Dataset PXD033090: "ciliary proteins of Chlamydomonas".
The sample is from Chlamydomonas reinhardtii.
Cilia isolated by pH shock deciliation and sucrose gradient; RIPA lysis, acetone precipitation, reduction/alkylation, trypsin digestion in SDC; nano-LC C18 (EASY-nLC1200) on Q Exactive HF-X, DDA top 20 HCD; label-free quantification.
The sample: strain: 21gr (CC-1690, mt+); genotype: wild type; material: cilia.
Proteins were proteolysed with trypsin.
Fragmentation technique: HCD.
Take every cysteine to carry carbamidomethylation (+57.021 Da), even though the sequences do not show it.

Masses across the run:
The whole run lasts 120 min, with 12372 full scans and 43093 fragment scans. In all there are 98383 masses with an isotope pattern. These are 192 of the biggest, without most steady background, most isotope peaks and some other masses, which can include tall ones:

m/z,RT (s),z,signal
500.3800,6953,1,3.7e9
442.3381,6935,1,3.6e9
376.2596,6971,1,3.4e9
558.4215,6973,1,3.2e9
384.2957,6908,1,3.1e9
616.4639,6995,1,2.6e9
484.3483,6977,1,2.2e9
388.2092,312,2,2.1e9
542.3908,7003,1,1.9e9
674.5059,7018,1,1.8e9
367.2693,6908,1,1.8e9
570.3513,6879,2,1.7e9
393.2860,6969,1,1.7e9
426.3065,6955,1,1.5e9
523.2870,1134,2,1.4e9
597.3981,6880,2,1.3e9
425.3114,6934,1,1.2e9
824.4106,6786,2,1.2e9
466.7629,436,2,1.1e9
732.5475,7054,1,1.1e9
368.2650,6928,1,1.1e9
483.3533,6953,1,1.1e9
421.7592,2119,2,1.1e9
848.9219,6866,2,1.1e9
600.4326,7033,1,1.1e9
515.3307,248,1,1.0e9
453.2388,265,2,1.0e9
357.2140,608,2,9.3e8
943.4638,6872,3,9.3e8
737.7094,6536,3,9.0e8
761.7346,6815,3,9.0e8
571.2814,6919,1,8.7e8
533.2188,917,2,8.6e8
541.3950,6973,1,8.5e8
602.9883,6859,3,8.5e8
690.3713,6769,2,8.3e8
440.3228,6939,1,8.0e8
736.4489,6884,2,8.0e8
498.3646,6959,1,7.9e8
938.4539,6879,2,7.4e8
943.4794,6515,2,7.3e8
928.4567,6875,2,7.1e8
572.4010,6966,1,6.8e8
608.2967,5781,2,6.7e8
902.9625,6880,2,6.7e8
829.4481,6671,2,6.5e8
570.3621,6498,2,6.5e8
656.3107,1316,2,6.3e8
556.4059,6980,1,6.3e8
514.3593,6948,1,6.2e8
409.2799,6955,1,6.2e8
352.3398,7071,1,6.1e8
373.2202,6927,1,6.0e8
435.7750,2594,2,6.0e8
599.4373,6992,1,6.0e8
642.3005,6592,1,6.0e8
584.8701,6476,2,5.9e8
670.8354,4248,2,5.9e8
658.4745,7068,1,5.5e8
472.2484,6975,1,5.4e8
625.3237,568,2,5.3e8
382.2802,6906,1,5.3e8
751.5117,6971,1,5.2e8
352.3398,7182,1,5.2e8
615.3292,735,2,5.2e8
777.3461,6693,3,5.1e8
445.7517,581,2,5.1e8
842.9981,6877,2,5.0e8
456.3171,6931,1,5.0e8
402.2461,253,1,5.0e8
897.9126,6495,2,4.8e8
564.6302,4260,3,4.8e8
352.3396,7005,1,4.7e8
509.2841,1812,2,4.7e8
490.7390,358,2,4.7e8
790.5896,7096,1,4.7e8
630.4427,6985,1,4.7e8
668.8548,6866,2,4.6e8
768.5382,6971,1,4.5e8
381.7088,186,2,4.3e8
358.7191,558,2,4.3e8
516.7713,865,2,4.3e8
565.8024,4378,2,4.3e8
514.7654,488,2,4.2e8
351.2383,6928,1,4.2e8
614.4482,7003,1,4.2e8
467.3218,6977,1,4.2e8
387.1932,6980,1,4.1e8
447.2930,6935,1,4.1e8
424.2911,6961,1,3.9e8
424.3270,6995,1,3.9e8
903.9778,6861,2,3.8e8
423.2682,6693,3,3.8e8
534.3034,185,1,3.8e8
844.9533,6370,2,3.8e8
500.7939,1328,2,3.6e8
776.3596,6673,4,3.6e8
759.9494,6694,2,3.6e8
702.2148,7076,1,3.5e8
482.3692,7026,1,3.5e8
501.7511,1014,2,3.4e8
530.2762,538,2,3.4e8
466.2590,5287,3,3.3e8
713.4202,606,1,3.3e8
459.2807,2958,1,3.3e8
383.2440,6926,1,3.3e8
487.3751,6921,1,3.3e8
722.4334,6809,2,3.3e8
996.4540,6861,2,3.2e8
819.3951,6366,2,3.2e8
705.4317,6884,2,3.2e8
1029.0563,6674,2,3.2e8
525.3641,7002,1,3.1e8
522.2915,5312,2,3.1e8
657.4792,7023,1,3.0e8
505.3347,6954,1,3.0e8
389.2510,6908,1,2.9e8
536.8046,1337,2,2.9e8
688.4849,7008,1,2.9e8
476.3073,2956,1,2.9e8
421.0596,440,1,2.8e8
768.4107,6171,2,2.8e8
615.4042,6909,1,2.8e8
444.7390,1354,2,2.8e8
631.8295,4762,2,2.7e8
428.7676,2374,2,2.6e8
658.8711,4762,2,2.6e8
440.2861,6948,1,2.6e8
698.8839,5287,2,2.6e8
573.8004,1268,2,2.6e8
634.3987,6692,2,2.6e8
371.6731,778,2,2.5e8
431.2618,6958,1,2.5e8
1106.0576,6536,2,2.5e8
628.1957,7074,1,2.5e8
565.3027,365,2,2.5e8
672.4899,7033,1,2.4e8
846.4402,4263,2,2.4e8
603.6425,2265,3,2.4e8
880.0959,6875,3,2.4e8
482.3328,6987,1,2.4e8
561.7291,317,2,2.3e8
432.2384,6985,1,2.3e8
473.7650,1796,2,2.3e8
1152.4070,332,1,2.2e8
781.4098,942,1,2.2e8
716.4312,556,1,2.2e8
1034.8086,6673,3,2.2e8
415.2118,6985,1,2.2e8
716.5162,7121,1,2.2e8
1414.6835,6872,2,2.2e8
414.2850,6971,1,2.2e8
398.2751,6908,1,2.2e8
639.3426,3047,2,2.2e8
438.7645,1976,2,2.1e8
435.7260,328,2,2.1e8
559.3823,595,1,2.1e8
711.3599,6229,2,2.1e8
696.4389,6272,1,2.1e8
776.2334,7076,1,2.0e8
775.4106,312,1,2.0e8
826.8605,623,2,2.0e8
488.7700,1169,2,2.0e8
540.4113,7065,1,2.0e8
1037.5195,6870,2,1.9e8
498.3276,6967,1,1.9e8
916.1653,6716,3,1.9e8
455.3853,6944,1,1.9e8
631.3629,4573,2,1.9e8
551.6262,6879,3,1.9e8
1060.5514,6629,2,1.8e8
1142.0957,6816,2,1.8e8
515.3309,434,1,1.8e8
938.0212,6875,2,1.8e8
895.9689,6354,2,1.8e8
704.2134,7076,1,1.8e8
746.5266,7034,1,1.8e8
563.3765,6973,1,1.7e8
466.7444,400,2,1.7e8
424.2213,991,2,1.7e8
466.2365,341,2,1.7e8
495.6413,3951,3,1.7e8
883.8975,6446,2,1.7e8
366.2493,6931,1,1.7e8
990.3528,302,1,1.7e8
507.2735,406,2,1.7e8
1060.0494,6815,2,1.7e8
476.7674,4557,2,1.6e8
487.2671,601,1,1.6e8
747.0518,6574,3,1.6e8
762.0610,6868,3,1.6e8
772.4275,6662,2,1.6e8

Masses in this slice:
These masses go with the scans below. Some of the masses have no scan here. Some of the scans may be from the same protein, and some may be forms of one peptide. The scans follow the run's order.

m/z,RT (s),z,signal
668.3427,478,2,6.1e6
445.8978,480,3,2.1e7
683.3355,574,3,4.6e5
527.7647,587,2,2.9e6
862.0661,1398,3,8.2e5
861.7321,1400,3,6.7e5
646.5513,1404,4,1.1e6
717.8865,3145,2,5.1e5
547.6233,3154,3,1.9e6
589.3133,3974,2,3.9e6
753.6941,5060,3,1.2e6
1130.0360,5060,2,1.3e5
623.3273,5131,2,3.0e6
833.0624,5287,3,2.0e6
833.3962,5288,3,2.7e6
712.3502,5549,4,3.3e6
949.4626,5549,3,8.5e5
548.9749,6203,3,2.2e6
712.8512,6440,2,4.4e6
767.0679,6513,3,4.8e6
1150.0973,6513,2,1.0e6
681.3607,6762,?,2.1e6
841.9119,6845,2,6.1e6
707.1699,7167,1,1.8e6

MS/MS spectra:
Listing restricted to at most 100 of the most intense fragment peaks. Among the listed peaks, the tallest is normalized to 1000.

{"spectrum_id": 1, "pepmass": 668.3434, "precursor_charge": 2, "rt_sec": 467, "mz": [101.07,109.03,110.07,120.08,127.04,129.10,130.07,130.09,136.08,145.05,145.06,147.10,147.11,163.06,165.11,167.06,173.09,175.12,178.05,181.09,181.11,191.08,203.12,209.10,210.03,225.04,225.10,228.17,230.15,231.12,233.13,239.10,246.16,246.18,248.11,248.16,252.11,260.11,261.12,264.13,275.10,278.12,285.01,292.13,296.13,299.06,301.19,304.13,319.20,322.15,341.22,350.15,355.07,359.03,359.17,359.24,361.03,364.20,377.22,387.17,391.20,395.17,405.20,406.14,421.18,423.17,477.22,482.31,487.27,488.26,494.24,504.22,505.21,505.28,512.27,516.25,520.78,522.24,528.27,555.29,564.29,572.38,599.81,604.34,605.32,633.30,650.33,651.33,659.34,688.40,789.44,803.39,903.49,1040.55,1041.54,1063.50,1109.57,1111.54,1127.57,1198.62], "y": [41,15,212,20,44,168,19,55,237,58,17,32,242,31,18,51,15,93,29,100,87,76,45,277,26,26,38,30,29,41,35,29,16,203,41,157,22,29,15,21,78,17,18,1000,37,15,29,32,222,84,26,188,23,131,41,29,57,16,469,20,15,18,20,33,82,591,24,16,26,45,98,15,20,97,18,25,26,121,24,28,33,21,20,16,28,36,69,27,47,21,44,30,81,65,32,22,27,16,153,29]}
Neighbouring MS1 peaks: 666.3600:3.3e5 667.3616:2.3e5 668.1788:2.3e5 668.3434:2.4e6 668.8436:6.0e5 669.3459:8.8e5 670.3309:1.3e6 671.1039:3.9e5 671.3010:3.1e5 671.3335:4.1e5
Explained peaks: 175.12 [y1], 359.24 [y3], 688.40 [y6], 789.44 [y7], 903.49 [y8], 1040.55 [y9], 520.78 [y9(2+)], 1127.57 [y10], 564.29 [y10(2+)], 1198.62 [y11], 599.81 [y11(2+)], 209.10 [b2], 296.13 [b3], 512.27 [y9-NH3(2+)], 1109.57 [y10-H2O], 555.29 [y10-H2O(2+)], 278.12 [b3-H2O], 181.11 [a2], 659.34 [precursor-H2O(2+)], 110.07 [imm H]
Candidate: HASHNTSLEAIR (very strong, 99%)
Source protein: Uncharacterized protein (CHLRE_02g091900v5, A0A2K3E1D8)

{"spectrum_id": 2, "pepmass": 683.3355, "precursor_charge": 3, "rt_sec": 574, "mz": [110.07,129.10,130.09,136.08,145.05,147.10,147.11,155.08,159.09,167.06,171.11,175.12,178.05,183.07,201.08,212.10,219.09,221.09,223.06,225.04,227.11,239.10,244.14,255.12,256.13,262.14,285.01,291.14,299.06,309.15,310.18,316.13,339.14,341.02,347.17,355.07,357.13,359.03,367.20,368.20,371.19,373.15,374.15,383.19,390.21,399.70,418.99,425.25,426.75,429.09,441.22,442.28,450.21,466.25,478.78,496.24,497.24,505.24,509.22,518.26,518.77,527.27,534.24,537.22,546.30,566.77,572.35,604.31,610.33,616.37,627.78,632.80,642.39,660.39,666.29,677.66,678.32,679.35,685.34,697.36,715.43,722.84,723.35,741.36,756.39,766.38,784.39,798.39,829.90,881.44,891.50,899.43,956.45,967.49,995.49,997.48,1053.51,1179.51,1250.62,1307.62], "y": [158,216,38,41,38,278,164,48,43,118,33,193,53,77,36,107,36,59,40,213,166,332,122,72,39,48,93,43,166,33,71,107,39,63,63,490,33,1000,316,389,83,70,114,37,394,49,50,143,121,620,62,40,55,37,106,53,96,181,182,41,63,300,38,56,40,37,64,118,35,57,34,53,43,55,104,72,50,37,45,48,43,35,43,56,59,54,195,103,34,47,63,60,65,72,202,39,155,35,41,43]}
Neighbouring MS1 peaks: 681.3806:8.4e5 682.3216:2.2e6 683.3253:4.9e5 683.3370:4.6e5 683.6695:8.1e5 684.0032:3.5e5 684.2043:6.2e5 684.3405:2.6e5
Explained peaks: 175.12 [y1], 390.21 [y4], 505.24 [y5], 604.31 [y6], 741.36 [y7], 371.19 [y7(2+)], 798.39 [y8], 399.70 [y8(2+)], 899.43 [y9], 450.21 [y9(2+)], 956.45 [y10], 1053.51 [y11], 632.80 [y13(2+)], 244.14 [b2], 610.33 [b6], 697.36 [b7], 784.39 [b8], 881.44 [b9], 441.22 [b9(2+)], 995.49 [b10], 1250.62 [b13], 1307.62 [b14], 722.84 [b15(2+)], 829.90 [b17(2+)], 723.35 [y7-H2O], 518.26 [y11-H2O(2+)], 227.11 [b2-NH3], 679.35 [b7-H2O], 766.38 [b8-H2O], 566.77 [b12-NH3(2+)], 756.39 [a8], 677.66 [precursor-NH3(3+)], 256.13 [internal PGT], 309.15 [internal PNP], 367.20 [internal PPTA], 110.07 [imm H]
Candidate: SRPPTASSPNPGTGHVN[+0.9840]AGSR (very strong, 99%)
Source protein: Uncharacterized protein (CHLRE_02g091900v5, A0A2K3E1D8)

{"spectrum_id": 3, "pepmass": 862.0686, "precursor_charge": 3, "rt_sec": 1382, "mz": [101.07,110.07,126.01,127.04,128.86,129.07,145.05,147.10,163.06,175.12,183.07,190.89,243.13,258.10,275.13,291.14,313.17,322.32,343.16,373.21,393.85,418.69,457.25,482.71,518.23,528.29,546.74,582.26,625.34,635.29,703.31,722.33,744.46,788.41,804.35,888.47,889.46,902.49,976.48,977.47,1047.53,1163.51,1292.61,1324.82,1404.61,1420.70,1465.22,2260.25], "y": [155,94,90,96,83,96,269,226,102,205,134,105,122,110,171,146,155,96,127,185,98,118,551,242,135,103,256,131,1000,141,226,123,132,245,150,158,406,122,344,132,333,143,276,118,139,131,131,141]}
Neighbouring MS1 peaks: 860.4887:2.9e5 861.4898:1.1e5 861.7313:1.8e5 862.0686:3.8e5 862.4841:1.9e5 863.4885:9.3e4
Explained peaks: 175.12 [y1], 457.25 [y5], 528.29 [y6], 625.34 [y7], 313.17 [y7(2+)], 788.41 [y8], 889.46 [y9], 976.48 [y10], 1047.53 [y11], 1292.61 [y14], 275.13 [b2], 635.29 [b6], 722.33 [b7], 418.69 [b9(2+)], 482.71 [b10(2+)], 518.23 [b11(2+)], 546.74 [b12(2+)], 1163.51 [b13], 582.26 [b13(2+)], 703.31 [b16(2+)], 804.35 [b18(2+)], 129.07 [internal AG], 101.07 [imm Q], 110.07 [imm H]
Candidate: HHSSSVSGGQAGAQGGMASTYPAPGAGR with an M+1 precursor (very strong, 99%)
Source protein: Uncharacterized protein (CHLRE_02g091900v5, A0A2K3E1D8)

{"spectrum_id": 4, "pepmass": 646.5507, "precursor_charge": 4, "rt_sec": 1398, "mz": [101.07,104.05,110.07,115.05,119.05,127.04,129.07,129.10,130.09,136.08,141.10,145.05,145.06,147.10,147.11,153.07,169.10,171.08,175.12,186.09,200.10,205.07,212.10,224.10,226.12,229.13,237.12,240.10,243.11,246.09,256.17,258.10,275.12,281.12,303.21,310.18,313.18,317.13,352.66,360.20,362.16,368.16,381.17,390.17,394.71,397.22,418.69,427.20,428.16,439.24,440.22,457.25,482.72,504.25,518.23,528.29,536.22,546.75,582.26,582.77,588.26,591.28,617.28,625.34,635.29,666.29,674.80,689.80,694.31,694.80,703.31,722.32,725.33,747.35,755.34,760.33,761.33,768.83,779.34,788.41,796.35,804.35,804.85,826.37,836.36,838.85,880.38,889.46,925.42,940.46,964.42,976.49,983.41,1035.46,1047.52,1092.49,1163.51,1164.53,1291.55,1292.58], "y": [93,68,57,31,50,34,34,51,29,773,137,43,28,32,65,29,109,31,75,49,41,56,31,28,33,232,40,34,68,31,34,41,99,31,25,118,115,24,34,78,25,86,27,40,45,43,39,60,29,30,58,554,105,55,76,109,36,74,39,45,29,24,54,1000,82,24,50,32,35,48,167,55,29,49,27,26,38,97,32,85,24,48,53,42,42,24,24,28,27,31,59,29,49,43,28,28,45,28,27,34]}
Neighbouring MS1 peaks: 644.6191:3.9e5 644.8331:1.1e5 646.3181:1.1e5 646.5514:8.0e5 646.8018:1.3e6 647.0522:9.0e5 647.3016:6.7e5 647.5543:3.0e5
Explained peaks: 175.12 [y1], 360.20 [y4], 457.25 [y5], 229.13 [y5(2+)], 528.29 [y6], 625.34 [y7], 313.18 [y7(2+)], 788.41 [y8], 394.71 [y8(2+)], 889.46 [y9], 976.49 [y10], 1047.52 [y11], 275.12 [b2], 362.16 [b3], 536.22 [b5], 635.29 [b6], 722.32 [b7], 779.34 [b8], 390.17 [b8(2+)], 836.36 [b9], 418.69 [b9(2+)], 964.42 [b10], 482.72 [b10(2+)], 1035.46 [b11], 518.23 [b11(2+)], 1092.49 [b12], 546.75 [b12(2+)], 1163.51 [b13], 582.26 [b13(2+)], 674.80 [b15(2+)], 703.31 [b16(2+)], 768.83 [b17(2+)], 804.35 [b18(2+)], 440.22 [y5-NH3], 617.28 [b6-H2O], 352.66 [b7-H2O(2+)], 761.33 [b8-H2O], 381.17 [b8-H2O(2+)], 666.29 [b15-NH3(2+)], 694.31 [b16-H2O(2+)], 694.80 [b16-NH3(2+)], 760.33 [b17-NH3(2+)], 115.05 [internal GG], 129.07 [internal AG], 141.10 [internal PA-CO], 145.06 [internal SG], 169.10 [internal PA], 186.09 [internal GQ], 200.10 [internal QA], 226.12 [internal APG], 243.11 [internal GGQ], 246.09 [internal GGM], 317.13 [internal GGMA], 101.07 [imm Q], 104.05 [imm M], 110.07 [imm H], 136.08 [imm Y], 582.77 [b13(2+) iso1], 804.85 [b18(2+) iso1]
Candidate: HHSSSVSGGQAGAQGGMASTYPAPGAGR (very strong, 99%)
Source protein: Uncharacterized protein (CHLRE_02g091900v5, A0A2K3E1D8)

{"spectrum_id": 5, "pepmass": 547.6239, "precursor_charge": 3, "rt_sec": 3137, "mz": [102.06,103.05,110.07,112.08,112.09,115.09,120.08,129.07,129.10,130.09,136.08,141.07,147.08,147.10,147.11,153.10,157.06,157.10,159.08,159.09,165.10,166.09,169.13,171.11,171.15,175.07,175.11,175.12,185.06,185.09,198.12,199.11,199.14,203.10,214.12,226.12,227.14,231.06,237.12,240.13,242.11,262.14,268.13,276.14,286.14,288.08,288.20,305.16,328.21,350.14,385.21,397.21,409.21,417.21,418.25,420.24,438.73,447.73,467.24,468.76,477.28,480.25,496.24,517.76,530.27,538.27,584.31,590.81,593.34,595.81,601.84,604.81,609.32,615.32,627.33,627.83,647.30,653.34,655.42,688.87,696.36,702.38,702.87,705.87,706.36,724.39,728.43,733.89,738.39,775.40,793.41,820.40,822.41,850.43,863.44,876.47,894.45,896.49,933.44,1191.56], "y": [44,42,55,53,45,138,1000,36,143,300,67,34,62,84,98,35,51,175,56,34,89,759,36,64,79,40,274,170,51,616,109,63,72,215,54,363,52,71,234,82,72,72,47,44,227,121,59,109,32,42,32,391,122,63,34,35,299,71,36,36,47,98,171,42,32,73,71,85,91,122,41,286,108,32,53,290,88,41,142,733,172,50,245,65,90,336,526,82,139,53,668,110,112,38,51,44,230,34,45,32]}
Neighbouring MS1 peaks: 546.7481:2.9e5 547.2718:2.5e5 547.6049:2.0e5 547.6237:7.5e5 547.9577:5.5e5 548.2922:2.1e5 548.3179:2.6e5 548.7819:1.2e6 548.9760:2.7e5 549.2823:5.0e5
Explained peaks: 166.09 [y1], 237.12 [y2], 733.89 [y15(2+)], 175.07 [b2], 530.27 [b6], 627.33 [b7], 604.81 [b13(2+)], 653.34 [b14(2+)], 702.87 [b15(2+)], 738.39 [b16(2+)], 157.06 [b2-H2O], 609.32 [b7-H2O], 305.16 [b7-H2O(2+)], 706.36 [b8-H2O], 863.44 [b9-NH3], 595.81 [b13-H2O(2+)], 147.08 [a2], 242.11 [internal PGS], 112.09 [imm R-NH3], 120.08 [imm F]
Candidate: SSAGARPPRPGSSPVAF (moderate, 75%)
Source protein: Uncharacterized protein (CHLRE_02g091900v5, A0A2K3E1D8), if the peptide is right

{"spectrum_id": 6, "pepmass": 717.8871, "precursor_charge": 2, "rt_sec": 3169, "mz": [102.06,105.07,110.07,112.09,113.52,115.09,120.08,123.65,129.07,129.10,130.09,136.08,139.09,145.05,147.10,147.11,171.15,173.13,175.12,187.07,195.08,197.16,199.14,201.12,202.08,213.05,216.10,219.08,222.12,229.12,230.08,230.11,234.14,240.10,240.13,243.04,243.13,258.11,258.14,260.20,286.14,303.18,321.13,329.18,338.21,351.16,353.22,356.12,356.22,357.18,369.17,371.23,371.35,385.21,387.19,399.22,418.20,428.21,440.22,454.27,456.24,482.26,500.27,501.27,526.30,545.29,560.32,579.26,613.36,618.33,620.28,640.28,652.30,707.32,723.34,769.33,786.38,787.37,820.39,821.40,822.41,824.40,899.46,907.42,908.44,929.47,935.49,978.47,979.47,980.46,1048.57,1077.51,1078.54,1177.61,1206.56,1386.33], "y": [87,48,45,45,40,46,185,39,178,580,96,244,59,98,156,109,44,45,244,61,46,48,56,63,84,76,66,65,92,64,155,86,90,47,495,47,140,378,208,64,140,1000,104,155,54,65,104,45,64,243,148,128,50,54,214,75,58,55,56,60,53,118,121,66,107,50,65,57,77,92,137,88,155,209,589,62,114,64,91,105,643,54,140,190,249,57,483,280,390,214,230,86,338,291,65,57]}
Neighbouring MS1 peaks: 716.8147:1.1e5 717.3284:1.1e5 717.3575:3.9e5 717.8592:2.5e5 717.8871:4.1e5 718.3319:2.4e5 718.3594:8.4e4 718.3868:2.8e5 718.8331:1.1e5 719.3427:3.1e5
Explained peaks: 175.12 [y1], 303.18 [y2], 418.20 [y3], 652.30 [y5], 723.34 [y6], 822.41 [y7], 935.49 [y8], 1048.57 [y9], 1177.61 [y10], 258.14 [b2], 387.19 [b3], 500.27 [b4], 613.36 [b5], 240.13 [b2-H2O], 369.17 [b3-H2O], 482.26 [b4-H2O], 102.06 [a1], 338.21 [internal ELL-H2O], 353.22 [internal KEL-H2O], 356.22 [internal ELL], 371.23 [internal KEL], 112.09 [imm R-NH3], 136.08 [imm Y]
Candidate: EKELLVAAYDQR (very strong, 99%)
Source protein: Uncharacterized protein (CHLRE_02g091900v5, A0A2K3E1D8)
Looks chimeric with: AGEVVASLSPCTSR (2+), giving 129.07 [b2], 258.11 [b3], 357.18 [b4], 456.24 [b5], 820.39 [y7], 978.47 [y9]

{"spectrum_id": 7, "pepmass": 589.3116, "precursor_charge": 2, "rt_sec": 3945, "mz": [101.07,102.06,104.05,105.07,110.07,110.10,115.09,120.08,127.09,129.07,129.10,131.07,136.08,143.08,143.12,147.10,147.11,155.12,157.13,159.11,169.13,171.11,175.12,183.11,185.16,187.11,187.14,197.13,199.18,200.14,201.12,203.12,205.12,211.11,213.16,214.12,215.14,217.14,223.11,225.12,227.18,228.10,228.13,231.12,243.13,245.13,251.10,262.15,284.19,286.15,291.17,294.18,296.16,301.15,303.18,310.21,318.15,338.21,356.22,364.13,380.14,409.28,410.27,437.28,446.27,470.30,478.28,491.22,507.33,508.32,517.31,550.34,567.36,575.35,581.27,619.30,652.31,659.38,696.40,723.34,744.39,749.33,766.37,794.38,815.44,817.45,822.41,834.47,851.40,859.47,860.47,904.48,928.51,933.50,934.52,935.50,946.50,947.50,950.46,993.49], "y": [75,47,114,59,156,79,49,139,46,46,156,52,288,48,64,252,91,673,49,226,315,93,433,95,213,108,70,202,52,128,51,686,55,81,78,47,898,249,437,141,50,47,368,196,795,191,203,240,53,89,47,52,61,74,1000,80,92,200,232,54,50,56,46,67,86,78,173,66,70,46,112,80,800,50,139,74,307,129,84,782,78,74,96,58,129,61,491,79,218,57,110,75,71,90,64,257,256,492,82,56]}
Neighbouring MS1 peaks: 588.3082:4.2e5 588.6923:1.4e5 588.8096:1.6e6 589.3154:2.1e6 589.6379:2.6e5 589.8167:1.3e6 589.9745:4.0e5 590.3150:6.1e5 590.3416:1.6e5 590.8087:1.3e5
Compared with scan 6, this peptide measures about 257.15 Da lighter. Recurring here: scan 6's y1, y2, y5, y6, y7 and y8.
Explained peaks: 175.12 [y1], 303.18 [y2], 581.27 [y4], 652.31 [y5], 723.34 [y6], 822.41 [y7], 935.50 [y8], 243.13 [b2], 356.22 [b3], 286.15 [y2-NH3], 225.12 [b2-H2O], 338.21 [b3-H2O], 437.28 [b4-H2O], 102.06 [a1], 215.14 [a2], 101.07 [imm Q], 136.08 [imm Y]
Candidate: ELLVAAYDQR (strong, 90%)
Source protein: Uncharacterized protein (CHLRE_02g091900v5, A0A2K3E1D8)

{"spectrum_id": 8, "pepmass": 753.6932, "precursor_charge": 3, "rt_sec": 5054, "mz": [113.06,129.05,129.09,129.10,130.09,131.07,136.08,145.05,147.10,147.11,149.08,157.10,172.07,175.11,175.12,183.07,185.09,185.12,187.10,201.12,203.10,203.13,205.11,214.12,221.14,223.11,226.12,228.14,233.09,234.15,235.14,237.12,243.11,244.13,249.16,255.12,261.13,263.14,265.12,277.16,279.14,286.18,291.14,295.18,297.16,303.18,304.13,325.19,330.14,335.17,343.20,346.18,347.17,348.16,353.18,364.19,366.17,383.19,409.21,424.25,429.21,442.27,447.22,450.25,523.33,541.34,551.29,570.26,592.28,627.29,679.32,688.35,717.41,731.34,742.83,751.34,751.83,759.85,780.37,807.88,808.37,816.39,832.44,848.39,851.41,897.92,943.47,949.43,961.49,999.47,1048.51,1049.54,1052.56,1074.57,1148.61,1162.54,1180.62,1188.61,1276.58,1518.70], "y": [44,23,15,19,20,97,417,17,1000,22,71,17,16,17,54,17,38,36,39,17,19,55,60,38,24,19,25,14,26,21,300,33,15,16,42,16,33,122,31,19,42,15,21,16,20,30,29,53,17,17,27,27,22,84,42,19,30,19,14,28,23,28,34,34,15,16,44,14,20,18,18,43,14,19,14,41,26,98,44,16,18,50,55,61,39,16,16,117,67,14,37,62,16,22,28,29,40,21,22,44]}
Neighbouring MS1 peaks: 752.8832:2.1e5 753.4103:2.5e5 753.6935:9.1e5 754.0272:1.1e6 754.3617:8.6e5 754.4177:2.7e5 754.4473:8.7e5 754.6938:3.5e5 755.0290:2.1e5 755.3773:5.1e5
Explained peaks: 175.12 [y1], 303.18 [y2], 450.25 [y3], 551.29 [y4], 688.35 [y5], 848.39 [y6], 949.43 [y7], 1048.51 [y8], 1162.54 [y9], 1276.58 [y10], 731.34 [y13(2+)], 1518.70 [y14], 759.85 [y14(2+)], 816.39 [y15(2+)], 897.92 [y16(2+)], 263.14 [b2], 364.19 [b3], 751.34 [y14-NH3(2+)], 807.88 [y15-NH3(2+)], 346.18 [b3-H2O], 447.22 [b4-H2O], 235.14 [a2], 172.07 [internal GGG], 228.14 [internal IGG], 243.11 [internal GAN], 348.16 [internal TTY-H2O], 366.17 [internal TTY], 136.08 [imm Y]
Candidate: YVTTYIGGGANNVTCHTFQR (very strong, 99%)
Source protein: Uncharacterized protein (CHLRE_02g091900v5, A0A2K3E1D8)

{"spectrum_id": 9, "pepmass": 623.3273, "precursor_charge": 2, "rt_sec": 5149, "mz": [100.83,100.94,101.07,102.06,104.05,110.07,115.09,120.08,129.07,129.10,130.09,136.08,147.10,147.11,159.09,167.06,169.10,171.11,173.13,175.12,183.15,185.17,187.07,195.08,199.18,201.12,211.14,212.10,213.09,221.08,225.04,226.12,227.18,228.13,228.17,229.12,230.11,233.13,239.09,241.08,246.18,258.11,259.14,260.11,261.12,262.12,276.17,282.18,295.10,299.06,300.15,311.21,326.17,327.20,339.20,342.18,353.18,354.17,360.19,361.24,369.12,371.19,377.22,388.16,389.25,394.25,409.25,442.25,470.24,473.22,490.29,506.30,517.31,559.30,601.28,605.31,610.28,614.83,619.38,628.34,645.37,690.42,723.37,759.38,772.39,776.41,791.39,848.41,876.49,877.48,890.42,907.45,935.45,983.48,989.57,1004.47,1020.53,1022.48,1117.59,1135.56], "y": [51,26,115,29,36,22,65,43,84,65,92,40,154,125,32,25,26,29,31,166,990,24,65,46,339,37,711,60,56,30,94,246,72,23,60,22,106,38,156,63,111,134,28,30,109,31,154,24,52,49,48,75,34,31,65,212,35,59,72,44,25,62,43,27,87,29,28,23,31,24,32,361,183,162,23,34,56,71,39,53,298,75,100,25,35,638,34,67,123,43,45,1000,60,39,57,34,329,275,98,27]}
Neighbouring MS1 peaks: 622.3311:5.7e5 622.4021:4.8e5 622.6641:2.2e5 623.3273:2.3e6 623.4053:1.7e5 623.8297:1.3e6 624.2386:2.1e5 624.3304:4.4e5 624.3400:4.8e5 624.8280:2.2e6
Explained peaks: 175.12 [y1], 276.17 [y2], 389.25 [y3], 517.31 [y4], 645.37 [y5], 776.41 [y6], 907.45 [y7], 1020.53 [y8], 1117.59 [y9], 559.30 [y9(2+)], 129.07 [b2], 226.12 [b3], 339.20 [b4], 470.24 [b5], 601.28 [b6], 259.14 [y2-NH3], 628.34 [y5-NH3], 759.38 [y6-NH3], 890.42 [y7-NH3], 101.07 [a2], 311.21 [a4], 442.25 [a5], 282.18 [internal APL], 342.18 [internal PLM], 388.16 [internal MQQ], 473.22 [internal PLMM], 104.05 [imm M]
Candidate: GAPLMMQQLTR (very strong, 99%)
Source protein: Uncharacterized protein (CHLRE_02g091900v5, A0A2K3E1D8)
Looks chimeric with: QELGEALPYVK (2+), giving 147.11 [y1], 246.18 [y2], 258.11 [b2], 371.19 [b3], 409.25 [y3], 506.30 [y4], 619.38 [y5], 690.42 [y6], 989.57 [y9]

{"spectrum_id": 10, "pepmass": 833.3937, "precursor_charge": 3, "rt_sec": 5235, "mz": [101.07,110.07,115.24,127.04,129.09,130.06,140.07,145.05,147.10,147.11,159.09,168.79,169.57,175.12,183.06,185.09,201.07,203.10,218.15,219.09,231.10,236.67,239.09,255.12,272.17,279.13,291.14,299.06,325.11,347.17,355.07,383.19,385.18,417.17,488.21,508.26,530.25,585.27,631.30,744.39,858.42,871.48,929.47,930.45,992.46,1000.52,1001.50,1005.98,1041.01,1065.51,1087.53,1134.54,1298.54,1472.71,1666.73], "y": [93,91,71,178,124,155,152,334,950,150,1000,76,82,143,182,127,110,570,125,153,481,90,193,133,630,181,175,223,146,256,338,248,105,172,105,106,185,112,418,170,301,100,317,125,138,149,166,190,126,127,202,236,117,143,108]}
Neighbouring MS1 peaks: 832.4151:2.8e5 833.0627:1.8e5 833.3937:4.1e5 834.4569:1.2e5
Explained peaks: 175.12 [y1], 272.17 [y2], 530.25 [y4], 631.30 [y5], 744.39 [y6], 858.42 [y7], 929.47 [y8], 1000.52 [y9], 1087.53 [y10], 1472.71 [y15], 1005.98 [y21(2+)], 1134.54 [y23(2+)], 231.10 [b2], 417.17 [b3], 488.21 [b4], 1298.54 [b14], 203.10 [a2], 110.07 [imm H], 159.09 [imm W]
Candidate: TEWATN[+0.9840]AGGHGAGSLSAANLTEEPR (strong, 85%)
Source protein: Uncharacterized protein (CHLRE_02g091900v5, A0A2K3E1D8)

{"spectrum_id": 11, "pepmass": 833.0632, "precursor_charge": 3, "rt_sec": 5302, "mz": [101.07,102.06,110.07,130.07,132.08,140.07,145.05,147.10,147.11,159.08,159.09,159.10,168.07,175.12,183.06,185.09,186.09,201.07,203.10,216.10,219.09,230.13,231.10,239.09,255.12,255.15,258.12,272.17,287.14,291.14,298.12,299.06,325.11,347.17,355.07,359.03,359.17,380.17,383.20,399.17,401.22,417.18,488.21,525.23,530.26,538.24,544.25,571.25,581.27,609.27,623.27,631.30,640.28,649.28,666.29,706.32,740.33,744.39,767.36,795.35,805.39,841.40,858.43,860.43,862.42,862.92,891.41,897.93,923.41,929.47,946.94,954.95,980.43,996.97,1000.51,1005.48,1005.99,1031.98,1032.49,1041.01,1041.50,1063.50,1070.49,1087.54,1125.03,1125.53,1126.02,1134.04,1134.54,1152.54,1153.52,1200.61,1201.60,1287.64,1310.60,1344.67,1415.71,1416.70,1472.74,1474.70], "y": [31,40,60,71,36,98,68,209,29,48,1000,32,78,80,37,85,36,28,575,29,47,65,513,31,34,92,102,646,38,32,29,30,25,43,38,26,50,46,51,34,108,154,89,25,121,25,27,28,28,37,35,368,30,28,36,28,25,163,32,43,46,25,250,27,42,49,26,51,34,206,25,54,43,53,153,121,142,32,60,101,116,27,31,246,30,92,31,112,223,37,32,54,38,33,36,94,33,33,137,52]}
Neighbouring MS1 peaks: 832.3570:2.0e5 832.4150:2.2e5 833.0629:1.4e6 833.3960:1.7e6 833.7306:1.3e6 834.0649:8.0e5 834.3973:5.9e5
Relative to scan 10, the neutral mass is about 0.99 Da lighter. The peaks in common include scan 10's y4, y5, y6, y7, y8, y9, y10 and y15. Shifted by that mass, divided by the ion's charge: that scan's y21(2+) to 1005.48, y23(2+) to 1134.04.
Explained peaks: 175.12 [y1], 272.17 [y2], 401.22 [y3], 530.26 [y4], 631.30 [y5], 744.39 [y6], 858.43 [y7], 929.47 [y8], 1000.51 [y9], 1087.54 [y10], 1200.61 [y11], 1287.64 [y12], 1344.67 [y13], 1415.71 [y14], 1472.74 [y15], 805.39 [y16(2+)], 862.42 [y18(2+)], 897.93 [y19(2+)], 954.95 [y20(2+)], 1005.48 [y21(2+)], 1041.01 [y22(2+)], 1134.04 [y23(2+)], 231.10 [b2], 417.18 [b3], 488.21 [b4], 1153.52 [b12], 649.28 [b14(2+)], 255.15 [y2-NH3], 841.40 [y7-NH3], 1070.49 [y10-NH3], 996.97 [y21-NH3(2+)], 1031.98 [y22-H2O(2+)], 1032.49 [y22-NH3(2+)], 1125.03 [y23-H2O(2+)], 1125.53 [y23-NH3(2+)], 399.17 [b3-H2O], 571.25 [b5-H2O], 640.28 [b14-H2O(2+)], 740.33 [b16-H2O(2+)], 203.10 [a2], 159.08 [internal SA], 186.09 [internal NA], 216.10 [internal TN], 230.13 [internal WA-CO], 258.12 [internal WA], 287.14 [internal ATN], 359.17 [internal WAT], 102.06 [imm E], 110.07 [imm H], 159.09 [imm W], 862.92 [y18(2+) iso1], 1134.54 [y23(2+) iso1]
Candidate: TEWATNAGGHGAGSLSAANLTEEPR (very strong, 99%)
Source protein: Uncharacterized protein (CHLRE_02g091900v5, A0A2K3E1D8)

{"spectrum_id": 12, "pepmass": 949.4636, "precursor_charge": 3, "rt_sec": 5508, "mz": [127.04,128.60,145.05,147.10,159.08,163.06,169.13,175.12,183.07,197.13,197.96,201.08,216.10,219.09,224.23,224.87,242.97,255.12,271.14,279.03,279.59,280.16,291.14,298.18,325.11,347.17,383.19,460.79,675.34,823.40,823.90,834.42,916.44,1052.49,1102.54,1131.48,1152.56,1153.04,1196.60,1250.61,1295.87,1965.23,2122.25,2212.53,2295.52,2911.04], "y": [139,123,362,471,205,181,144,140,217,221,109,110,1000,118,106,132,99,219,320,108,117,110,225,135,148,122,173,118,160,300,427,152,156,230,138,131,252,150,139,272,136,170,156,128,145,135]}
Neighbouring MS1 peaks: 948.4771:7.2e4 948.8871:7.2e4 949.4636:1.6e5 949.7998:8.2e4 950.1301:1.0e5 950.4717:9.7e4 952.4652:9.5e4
Explained peaks: 175.12 [y1], 675.34 [y7], 1196.60 [y12], 823.40 [y16(2+)], 916.44 [y17(2+)], 1152.56 [y22(2+)], 1250.61 [y24(2+)], 159.08 [b2], 216.10 [b3], 271.14 [internal VGN], 280.16 [internal PVT-H2O], 298.18 [internal PVT], 823.90 [y16(2+) iso1]
Candidate: SAGMPVTVGNTWPSHQHEAALSSPTAGR (strong, 90%)
Source protein: Uncharacterized protein (CHLRE_02g091900v5, A0A2K3E1D8)

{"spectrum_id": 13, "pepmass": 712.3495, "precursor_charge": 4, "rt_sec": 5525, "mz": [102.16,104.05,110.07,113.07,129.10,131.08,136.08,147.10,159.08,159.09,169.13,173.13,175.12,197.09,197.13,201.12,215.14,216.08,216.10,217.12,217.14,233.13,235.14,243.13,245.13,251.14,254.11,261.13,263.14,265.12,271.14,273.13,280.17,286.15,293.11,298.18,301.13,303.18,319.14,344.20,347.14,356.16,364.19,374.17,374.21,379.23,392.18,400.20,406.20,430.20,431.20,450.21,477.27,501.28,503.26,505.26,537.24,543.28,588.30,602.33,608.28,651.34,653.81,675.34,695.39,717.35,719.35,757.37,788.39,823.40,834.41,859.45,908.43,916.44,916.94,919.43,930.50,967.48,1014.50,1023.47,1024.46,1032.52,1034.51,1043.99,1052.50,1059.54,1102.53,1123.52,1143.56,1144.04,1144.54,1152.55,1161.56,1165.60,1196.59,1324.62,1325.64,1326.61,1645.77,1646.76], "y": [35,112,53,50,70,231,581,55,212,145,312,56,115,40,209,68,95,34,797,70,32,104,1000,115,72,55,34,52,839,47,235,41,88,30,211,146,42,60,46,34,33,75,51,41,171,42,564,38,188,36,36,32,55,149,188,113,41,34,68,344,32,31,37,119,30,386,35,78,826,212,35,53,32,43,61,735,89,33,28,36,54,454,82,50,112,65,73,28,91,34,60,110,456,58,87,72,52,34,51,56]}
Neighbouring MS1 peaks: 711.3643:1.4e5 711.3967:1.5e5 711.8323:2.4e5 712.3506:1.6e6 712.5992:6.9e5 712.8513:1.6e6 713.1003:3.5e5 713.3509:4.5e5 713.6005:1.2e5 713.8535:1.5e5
The same neutral mass as scan 12, at another charge and at about the same time. The peaks in common include that scan's b2, b3, y1, y7, y12, y16(2+), y17(2+) and y22(2+).
Explained peaks: 175.12 [y1], 303.18 [y3], 501.28 [y5], 251.14 [y5(2+)], 588.30 [y6], 675.34 [y7], 859.45 [y9], 930.50 [y10], 1059.54 [y11], 1196.59 [y12], 1645.77 [y16], 823.40 [y16(2+)], 916.44 [y17(2+)], 1052.50 [y20(2+)], 1152.55 [y22(2+)], 159.08 [b2], 216.10 [b3], 347.14 [b4], 286.15 [y3-NH3], 1043.99 [y20-NH3(2+)], 1143.56 [y22-H2O(2+)], 1144.04 [y22-NH3(2+)], 131.08 [a2], 319.14 [a4], 271.14 [internal VGN], 280.17 [internal PVT-H2O], 298.18 [internal PVT], 104.05 [imm M], 110.07 [imm H], 159.09 [imm W], 916.94 [y17(2+) iso1], 1144.54 [y22-NH3(2+) iso1]
Candidate: SAGMPVTVGNTWPSHQHEAALSSPTAGR (very strong, 99%)
Source protein: Uncharacterized protein (CHLRE_02g091900v5, A0A2K3E1D8)

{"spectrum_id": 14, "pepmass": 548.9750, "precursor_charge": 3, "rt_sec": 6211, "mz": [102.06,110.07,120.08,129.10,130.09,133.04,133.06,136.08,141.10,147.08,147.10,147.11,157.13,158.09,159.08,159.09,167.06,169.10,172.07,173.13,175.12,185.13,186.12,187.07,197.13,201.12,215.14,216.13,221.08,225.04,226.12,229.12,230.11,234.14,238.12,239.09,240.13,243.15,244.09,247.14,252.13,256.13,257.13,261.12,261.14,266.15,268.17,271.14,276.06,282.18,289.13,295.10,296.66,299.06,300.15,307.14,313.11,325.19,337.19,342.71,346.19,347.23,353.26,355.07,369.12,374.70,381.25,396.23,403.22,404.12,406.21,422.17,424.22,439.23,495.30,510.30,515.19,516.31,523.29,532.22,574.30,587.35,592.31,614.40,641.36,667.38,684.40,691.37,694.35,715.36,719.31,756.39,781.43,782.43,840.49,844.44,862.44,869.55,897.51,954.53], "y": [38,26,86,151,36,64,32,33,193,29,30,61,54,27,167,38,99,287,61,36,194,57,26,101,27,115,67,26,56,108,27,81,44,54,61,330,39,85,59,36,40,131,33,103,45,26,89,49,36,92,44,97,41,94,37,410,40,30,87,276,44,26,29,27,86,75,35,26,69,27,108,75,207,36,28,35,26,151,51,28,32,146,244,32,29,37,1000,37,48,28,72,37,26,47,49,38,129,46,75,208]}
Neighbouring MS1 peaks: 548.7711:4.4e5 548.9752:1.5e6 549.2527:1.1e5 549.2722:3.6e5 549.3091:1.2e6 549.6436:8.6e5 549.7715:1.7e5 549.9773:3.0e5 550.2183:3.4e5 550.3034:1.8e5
Explained peaks: 175.12 [y1], 516.31 [y4], 587.35 [y5], 684.40 [y6], 342.71 [y6(2+)], 840.49 [y8], 897.51 [y9], 954.53 [y10], 169.10 [b2], 266.15 [b3], 337.19 [b4], 424.22 [b5], 592.31 [b7], 691.37 [b8], 862.44 [b11], 158.09 [y1-NH3], 667.38 [y6-NH3], 406.21 [b5-H2O], 574.30 [b7-H2O], 844.44 [b11-H2O], 141.10 [a2], 396.23 [a5], 157.13 [internal AL-CO], 159.08 [internal AS], 172.07 [internal GGG], 185.13 [internal AL], 197.13 [internal VP], 201.12 [internal VE-CO], 229.12 [internal VE], 238.12 [internal PAS-H2O], 240.13 [internal APA], 256.13 [internal PAS], 268.17 [internal PAV], 271.14 [internal VGGG], 282.18 [internal PAL], 325.19 [internal PAVG], 381.25 [internal VPAL], 439.23 [internal PAVGGG], 523.29 [internal PASPAV], 102.06 [imm E]
Candidate: PAPASPAVGGGVPALVER (very strong, 99%)
Source protein: Uncharacterized protein (CHLRE_02g091900v5, A0A2K3E1D8)

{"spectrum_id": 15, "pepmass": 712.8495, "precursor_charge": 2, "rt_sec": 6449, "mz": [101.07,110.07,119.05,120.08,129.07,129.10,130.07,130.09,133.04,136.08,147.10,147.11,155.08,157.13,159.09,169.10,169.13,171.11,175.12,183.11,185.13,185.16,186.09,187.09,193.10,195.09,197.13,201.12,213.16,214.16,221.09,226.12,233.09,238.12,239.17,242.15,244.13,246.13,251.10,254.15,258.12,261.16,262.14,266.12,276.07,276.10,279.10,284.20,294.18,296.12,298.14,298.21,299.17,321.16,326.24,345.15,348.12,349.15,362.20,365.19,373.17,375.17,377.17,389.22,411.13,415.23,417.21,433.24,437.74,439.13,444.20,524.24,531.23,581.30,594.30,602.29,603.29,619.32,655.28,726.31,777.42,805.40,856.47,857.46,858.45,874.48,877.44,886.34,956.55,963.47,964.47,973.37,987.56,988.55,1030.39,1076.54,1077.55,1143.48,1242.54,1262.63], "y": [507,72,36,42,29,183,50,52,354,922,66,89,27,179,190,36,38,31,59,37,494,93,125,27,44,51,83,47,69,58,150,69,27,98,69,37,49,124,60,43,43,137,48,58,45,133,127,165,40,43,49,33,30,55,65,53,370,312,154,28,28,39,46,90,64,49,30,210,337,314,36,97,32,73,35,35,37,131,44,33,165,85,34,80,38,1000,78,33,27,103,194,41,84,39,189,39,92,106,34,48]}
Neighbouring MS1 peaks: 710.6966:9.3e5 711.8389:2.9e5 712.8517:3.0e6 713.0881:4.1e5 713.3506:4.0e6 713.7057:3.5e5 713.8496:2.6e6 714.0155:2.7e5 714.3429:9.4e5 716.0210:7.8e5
Explained peaks: 147.11 [y1], 261.16 [y2], 362.20 [y3], 433.24 [y4], 619.32 [y5], 805.40 [y6], 963.47 [y8], 1076.54 [y9], 221.09 [b2], 349.15 [b3], 129.10 [y1-H2O], 130.09 [y1-NH3], 244.13 [y2-NH3], 415.23 [y4-H2O], 193.10 [a2], 321.16 [a3], 299.17 [internal GQL], 444.20 [internal AWW], 531.23 [internal SAWW], 101.07 [imm Q], 136.08 [imm Y], 159.09 [imm W]
Candidate: YGQLSAWWATNK (strong, 90%)
Source protein: Uncharacterized protein (CHLRE_02g091900v5, A0A2K3E1D8)
Looks chimeric with: YDCLPPVFATSR (2+), giving 175.12 [y1], 279.10 [b2], 439.13 [b3], 581.30 [y5], 777.42 [y7], 874.48 [y8], 987.56 [y9]

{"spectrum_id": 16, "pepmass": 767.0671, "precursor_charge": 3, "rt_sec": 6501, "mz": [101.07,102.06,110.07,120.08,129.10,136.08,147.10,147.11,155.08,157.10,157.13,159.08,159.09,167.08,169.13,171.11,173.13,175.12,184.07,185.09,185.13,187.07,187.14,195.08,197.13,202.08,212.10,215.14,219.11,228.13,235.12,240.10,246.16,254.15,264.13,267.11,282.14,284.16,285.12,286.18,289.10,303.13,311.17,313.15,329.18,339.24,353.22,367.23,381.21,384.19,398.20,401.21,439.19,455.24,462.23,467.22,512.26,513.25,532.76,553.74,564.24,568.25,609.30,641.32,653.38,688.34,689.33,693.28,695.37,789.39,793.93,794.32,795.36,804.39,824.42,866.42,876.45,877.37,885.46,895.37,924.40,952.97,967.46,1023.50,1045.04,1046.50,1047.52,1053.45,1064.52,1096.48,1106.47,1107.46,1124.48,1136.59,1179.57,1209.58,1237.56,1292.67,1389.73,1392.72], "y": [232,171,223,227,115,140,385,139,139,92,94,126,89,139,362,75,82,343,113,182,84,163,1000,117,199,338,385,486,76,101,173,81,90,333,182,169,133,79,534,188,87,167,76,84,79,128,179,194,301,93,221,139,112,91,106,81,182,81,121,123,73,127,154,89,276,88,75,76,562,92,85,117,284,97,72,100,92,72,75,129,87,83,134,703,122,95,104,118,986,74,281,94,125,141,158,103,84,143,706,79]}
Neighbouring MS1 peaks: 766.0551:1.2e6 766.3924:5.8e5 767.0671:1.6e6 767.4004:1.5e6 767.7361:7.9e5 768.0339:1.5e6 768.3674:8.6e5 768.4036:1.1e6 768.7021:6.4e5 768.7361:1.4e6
Explained peaks: 175.12 [y1], 401.21 [y3], 688.34 [y6], 789.39 [y7], 1023.50 [y9], 512.26 [y9(2+)], 1136.59 [y10], 1292.67 [y12], 1389.73 [y13], 695.37 [y13(2+)], 885.46 [y17(2+)], 202.08 [b2], 303.13 [b3], 384.19 [y3-NH3], 184.07 [b2-H2O], 285.12 [b3-H2O], 398.20 [b4-H2O], 609.30 [b6-H2O], 1047.52 [b11-NH3], 254.15 [internal VPG], 264.13 [internal PSP-H2O], 282.14 [internal PSP], 284.16 [internal SPV], 311.17 [internal TLN-H2O], 329.18 [internal TLN], 353.22 [internal VPGV], 367.23 [internal PGVI], 381.21 [internal PSPV], 102.06 [imm E], 110.07 [imm H]
Candidate: NSTLNPSPVPGVIPHTGMVPER (very strong, 99%)
Source protein: Uncharacterized protein (CHLRE_02g091900v5, A0A2K3E1D8)

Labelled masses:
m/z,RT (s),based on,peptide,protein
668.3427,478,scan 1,HASHNTSLEAIR,Uncharacterized protein (A0A2K3E1D8)
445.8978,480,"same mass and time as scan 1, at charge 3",HASHNTSLEAIR,Uncharacterized protein (A0A2K3E1D8)
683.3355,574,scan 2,SRPPTASSPNPGTGHVN[+0.9840]AGSR,Uncharacterized protein (A0A2K3E1D8)
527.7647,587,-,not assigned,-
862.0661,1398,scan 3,HHSSSVSGGQAGAQGGMASTYPAPGAGR with an M+1 precursor,Uncharacterized protein (A0A2K3E1D8)
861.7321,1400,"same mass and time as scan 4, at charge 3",HHSSSVSGGQAGAQGGMASTYPAPGAGR,Uncharacterized protein (A0A2K3E1D8)
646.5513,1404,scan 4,HHSSSVSGGQAGAQGGMASTYPAPGAGR,Uncharacterized protein (A0A2K3E1D8)
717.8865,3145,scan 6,EKELLVAAYDQR,Uncharacterized protein (A0A2K3E1D8)
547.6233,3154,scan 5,SSAGARPPRPGSSPVAF (uncertain),"Uncharacterized protein (A0A2K3E1D8), if the peptide is right"
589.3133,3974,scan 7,ELLVAAYDQR,Uncharacterized protein (A0A2K3E1D8)
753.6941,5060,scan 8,YVTTYIGGGANNVTCHTFQR,Uncharacterized protein (A0A2K3E1D8)
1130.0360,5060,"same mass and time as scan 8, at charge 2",YVTTYIGGGANNVTCHTFQR,Uncharacterized protein (A0A2K3E1D8)
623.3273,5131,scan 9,GAPLMMQQLTR,Uncharacterized protein (A0A2K3E1D8)
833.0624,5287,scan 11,TEWATNAGGHGAGSLSAANLTEEPR,Uncharacterized protein (A0A2K3E1D8)
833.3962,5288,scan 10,TEWATN[+0.9840]AGGHGAGSLSAANLTEEPR,Uncharacterized protein (A0A2K3E1D8)
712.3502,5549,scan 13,SAGMPVTVGNTWPSHQHEAALSSPTAGR,Uncharacterized protein (A0A2K3E1D8)
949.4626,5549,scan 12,SAGMPVTVGNTWPSHQHEAALSSPTAGR,Uncharacterized protein (A0A2K3E1D8)
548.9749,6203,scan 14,PAPASPAVGGGVPALVER,Uncharacterized protein (A0A2K3E1D8)
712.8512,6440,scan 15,YGQLSAWWATNK,Uncharacterized protein (A0A2K3E1D8)
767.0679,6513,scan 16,NSTLNPSPVPGVIPHTGMVPER,Uncharacterized protein (A0A2K3E1D8)
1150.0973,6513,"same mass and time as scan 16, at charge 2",NSTLNPSPVPGVIPHTGMVPER,Uncharacterized protein (A0A2K3E1D8)
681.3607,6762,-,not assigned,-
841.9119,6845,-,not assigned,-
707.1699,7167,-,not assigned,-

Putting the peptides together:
- Scans 1, 2, 3, 4, 6, 7, 8, 9, 10, 11, 12, 13, 14, 15 and 16: 12 peptides of Uncharacterized protein (CHLRE_02g091900v5, A0A2K3E1D8). These scans cover residues 37-48, 55-66, 142-161, 260-284, 467-494, 541-568, 574-591, 619-640, 651-682 and 711-722 of its 1109 residues. Scan 5 may belong here too.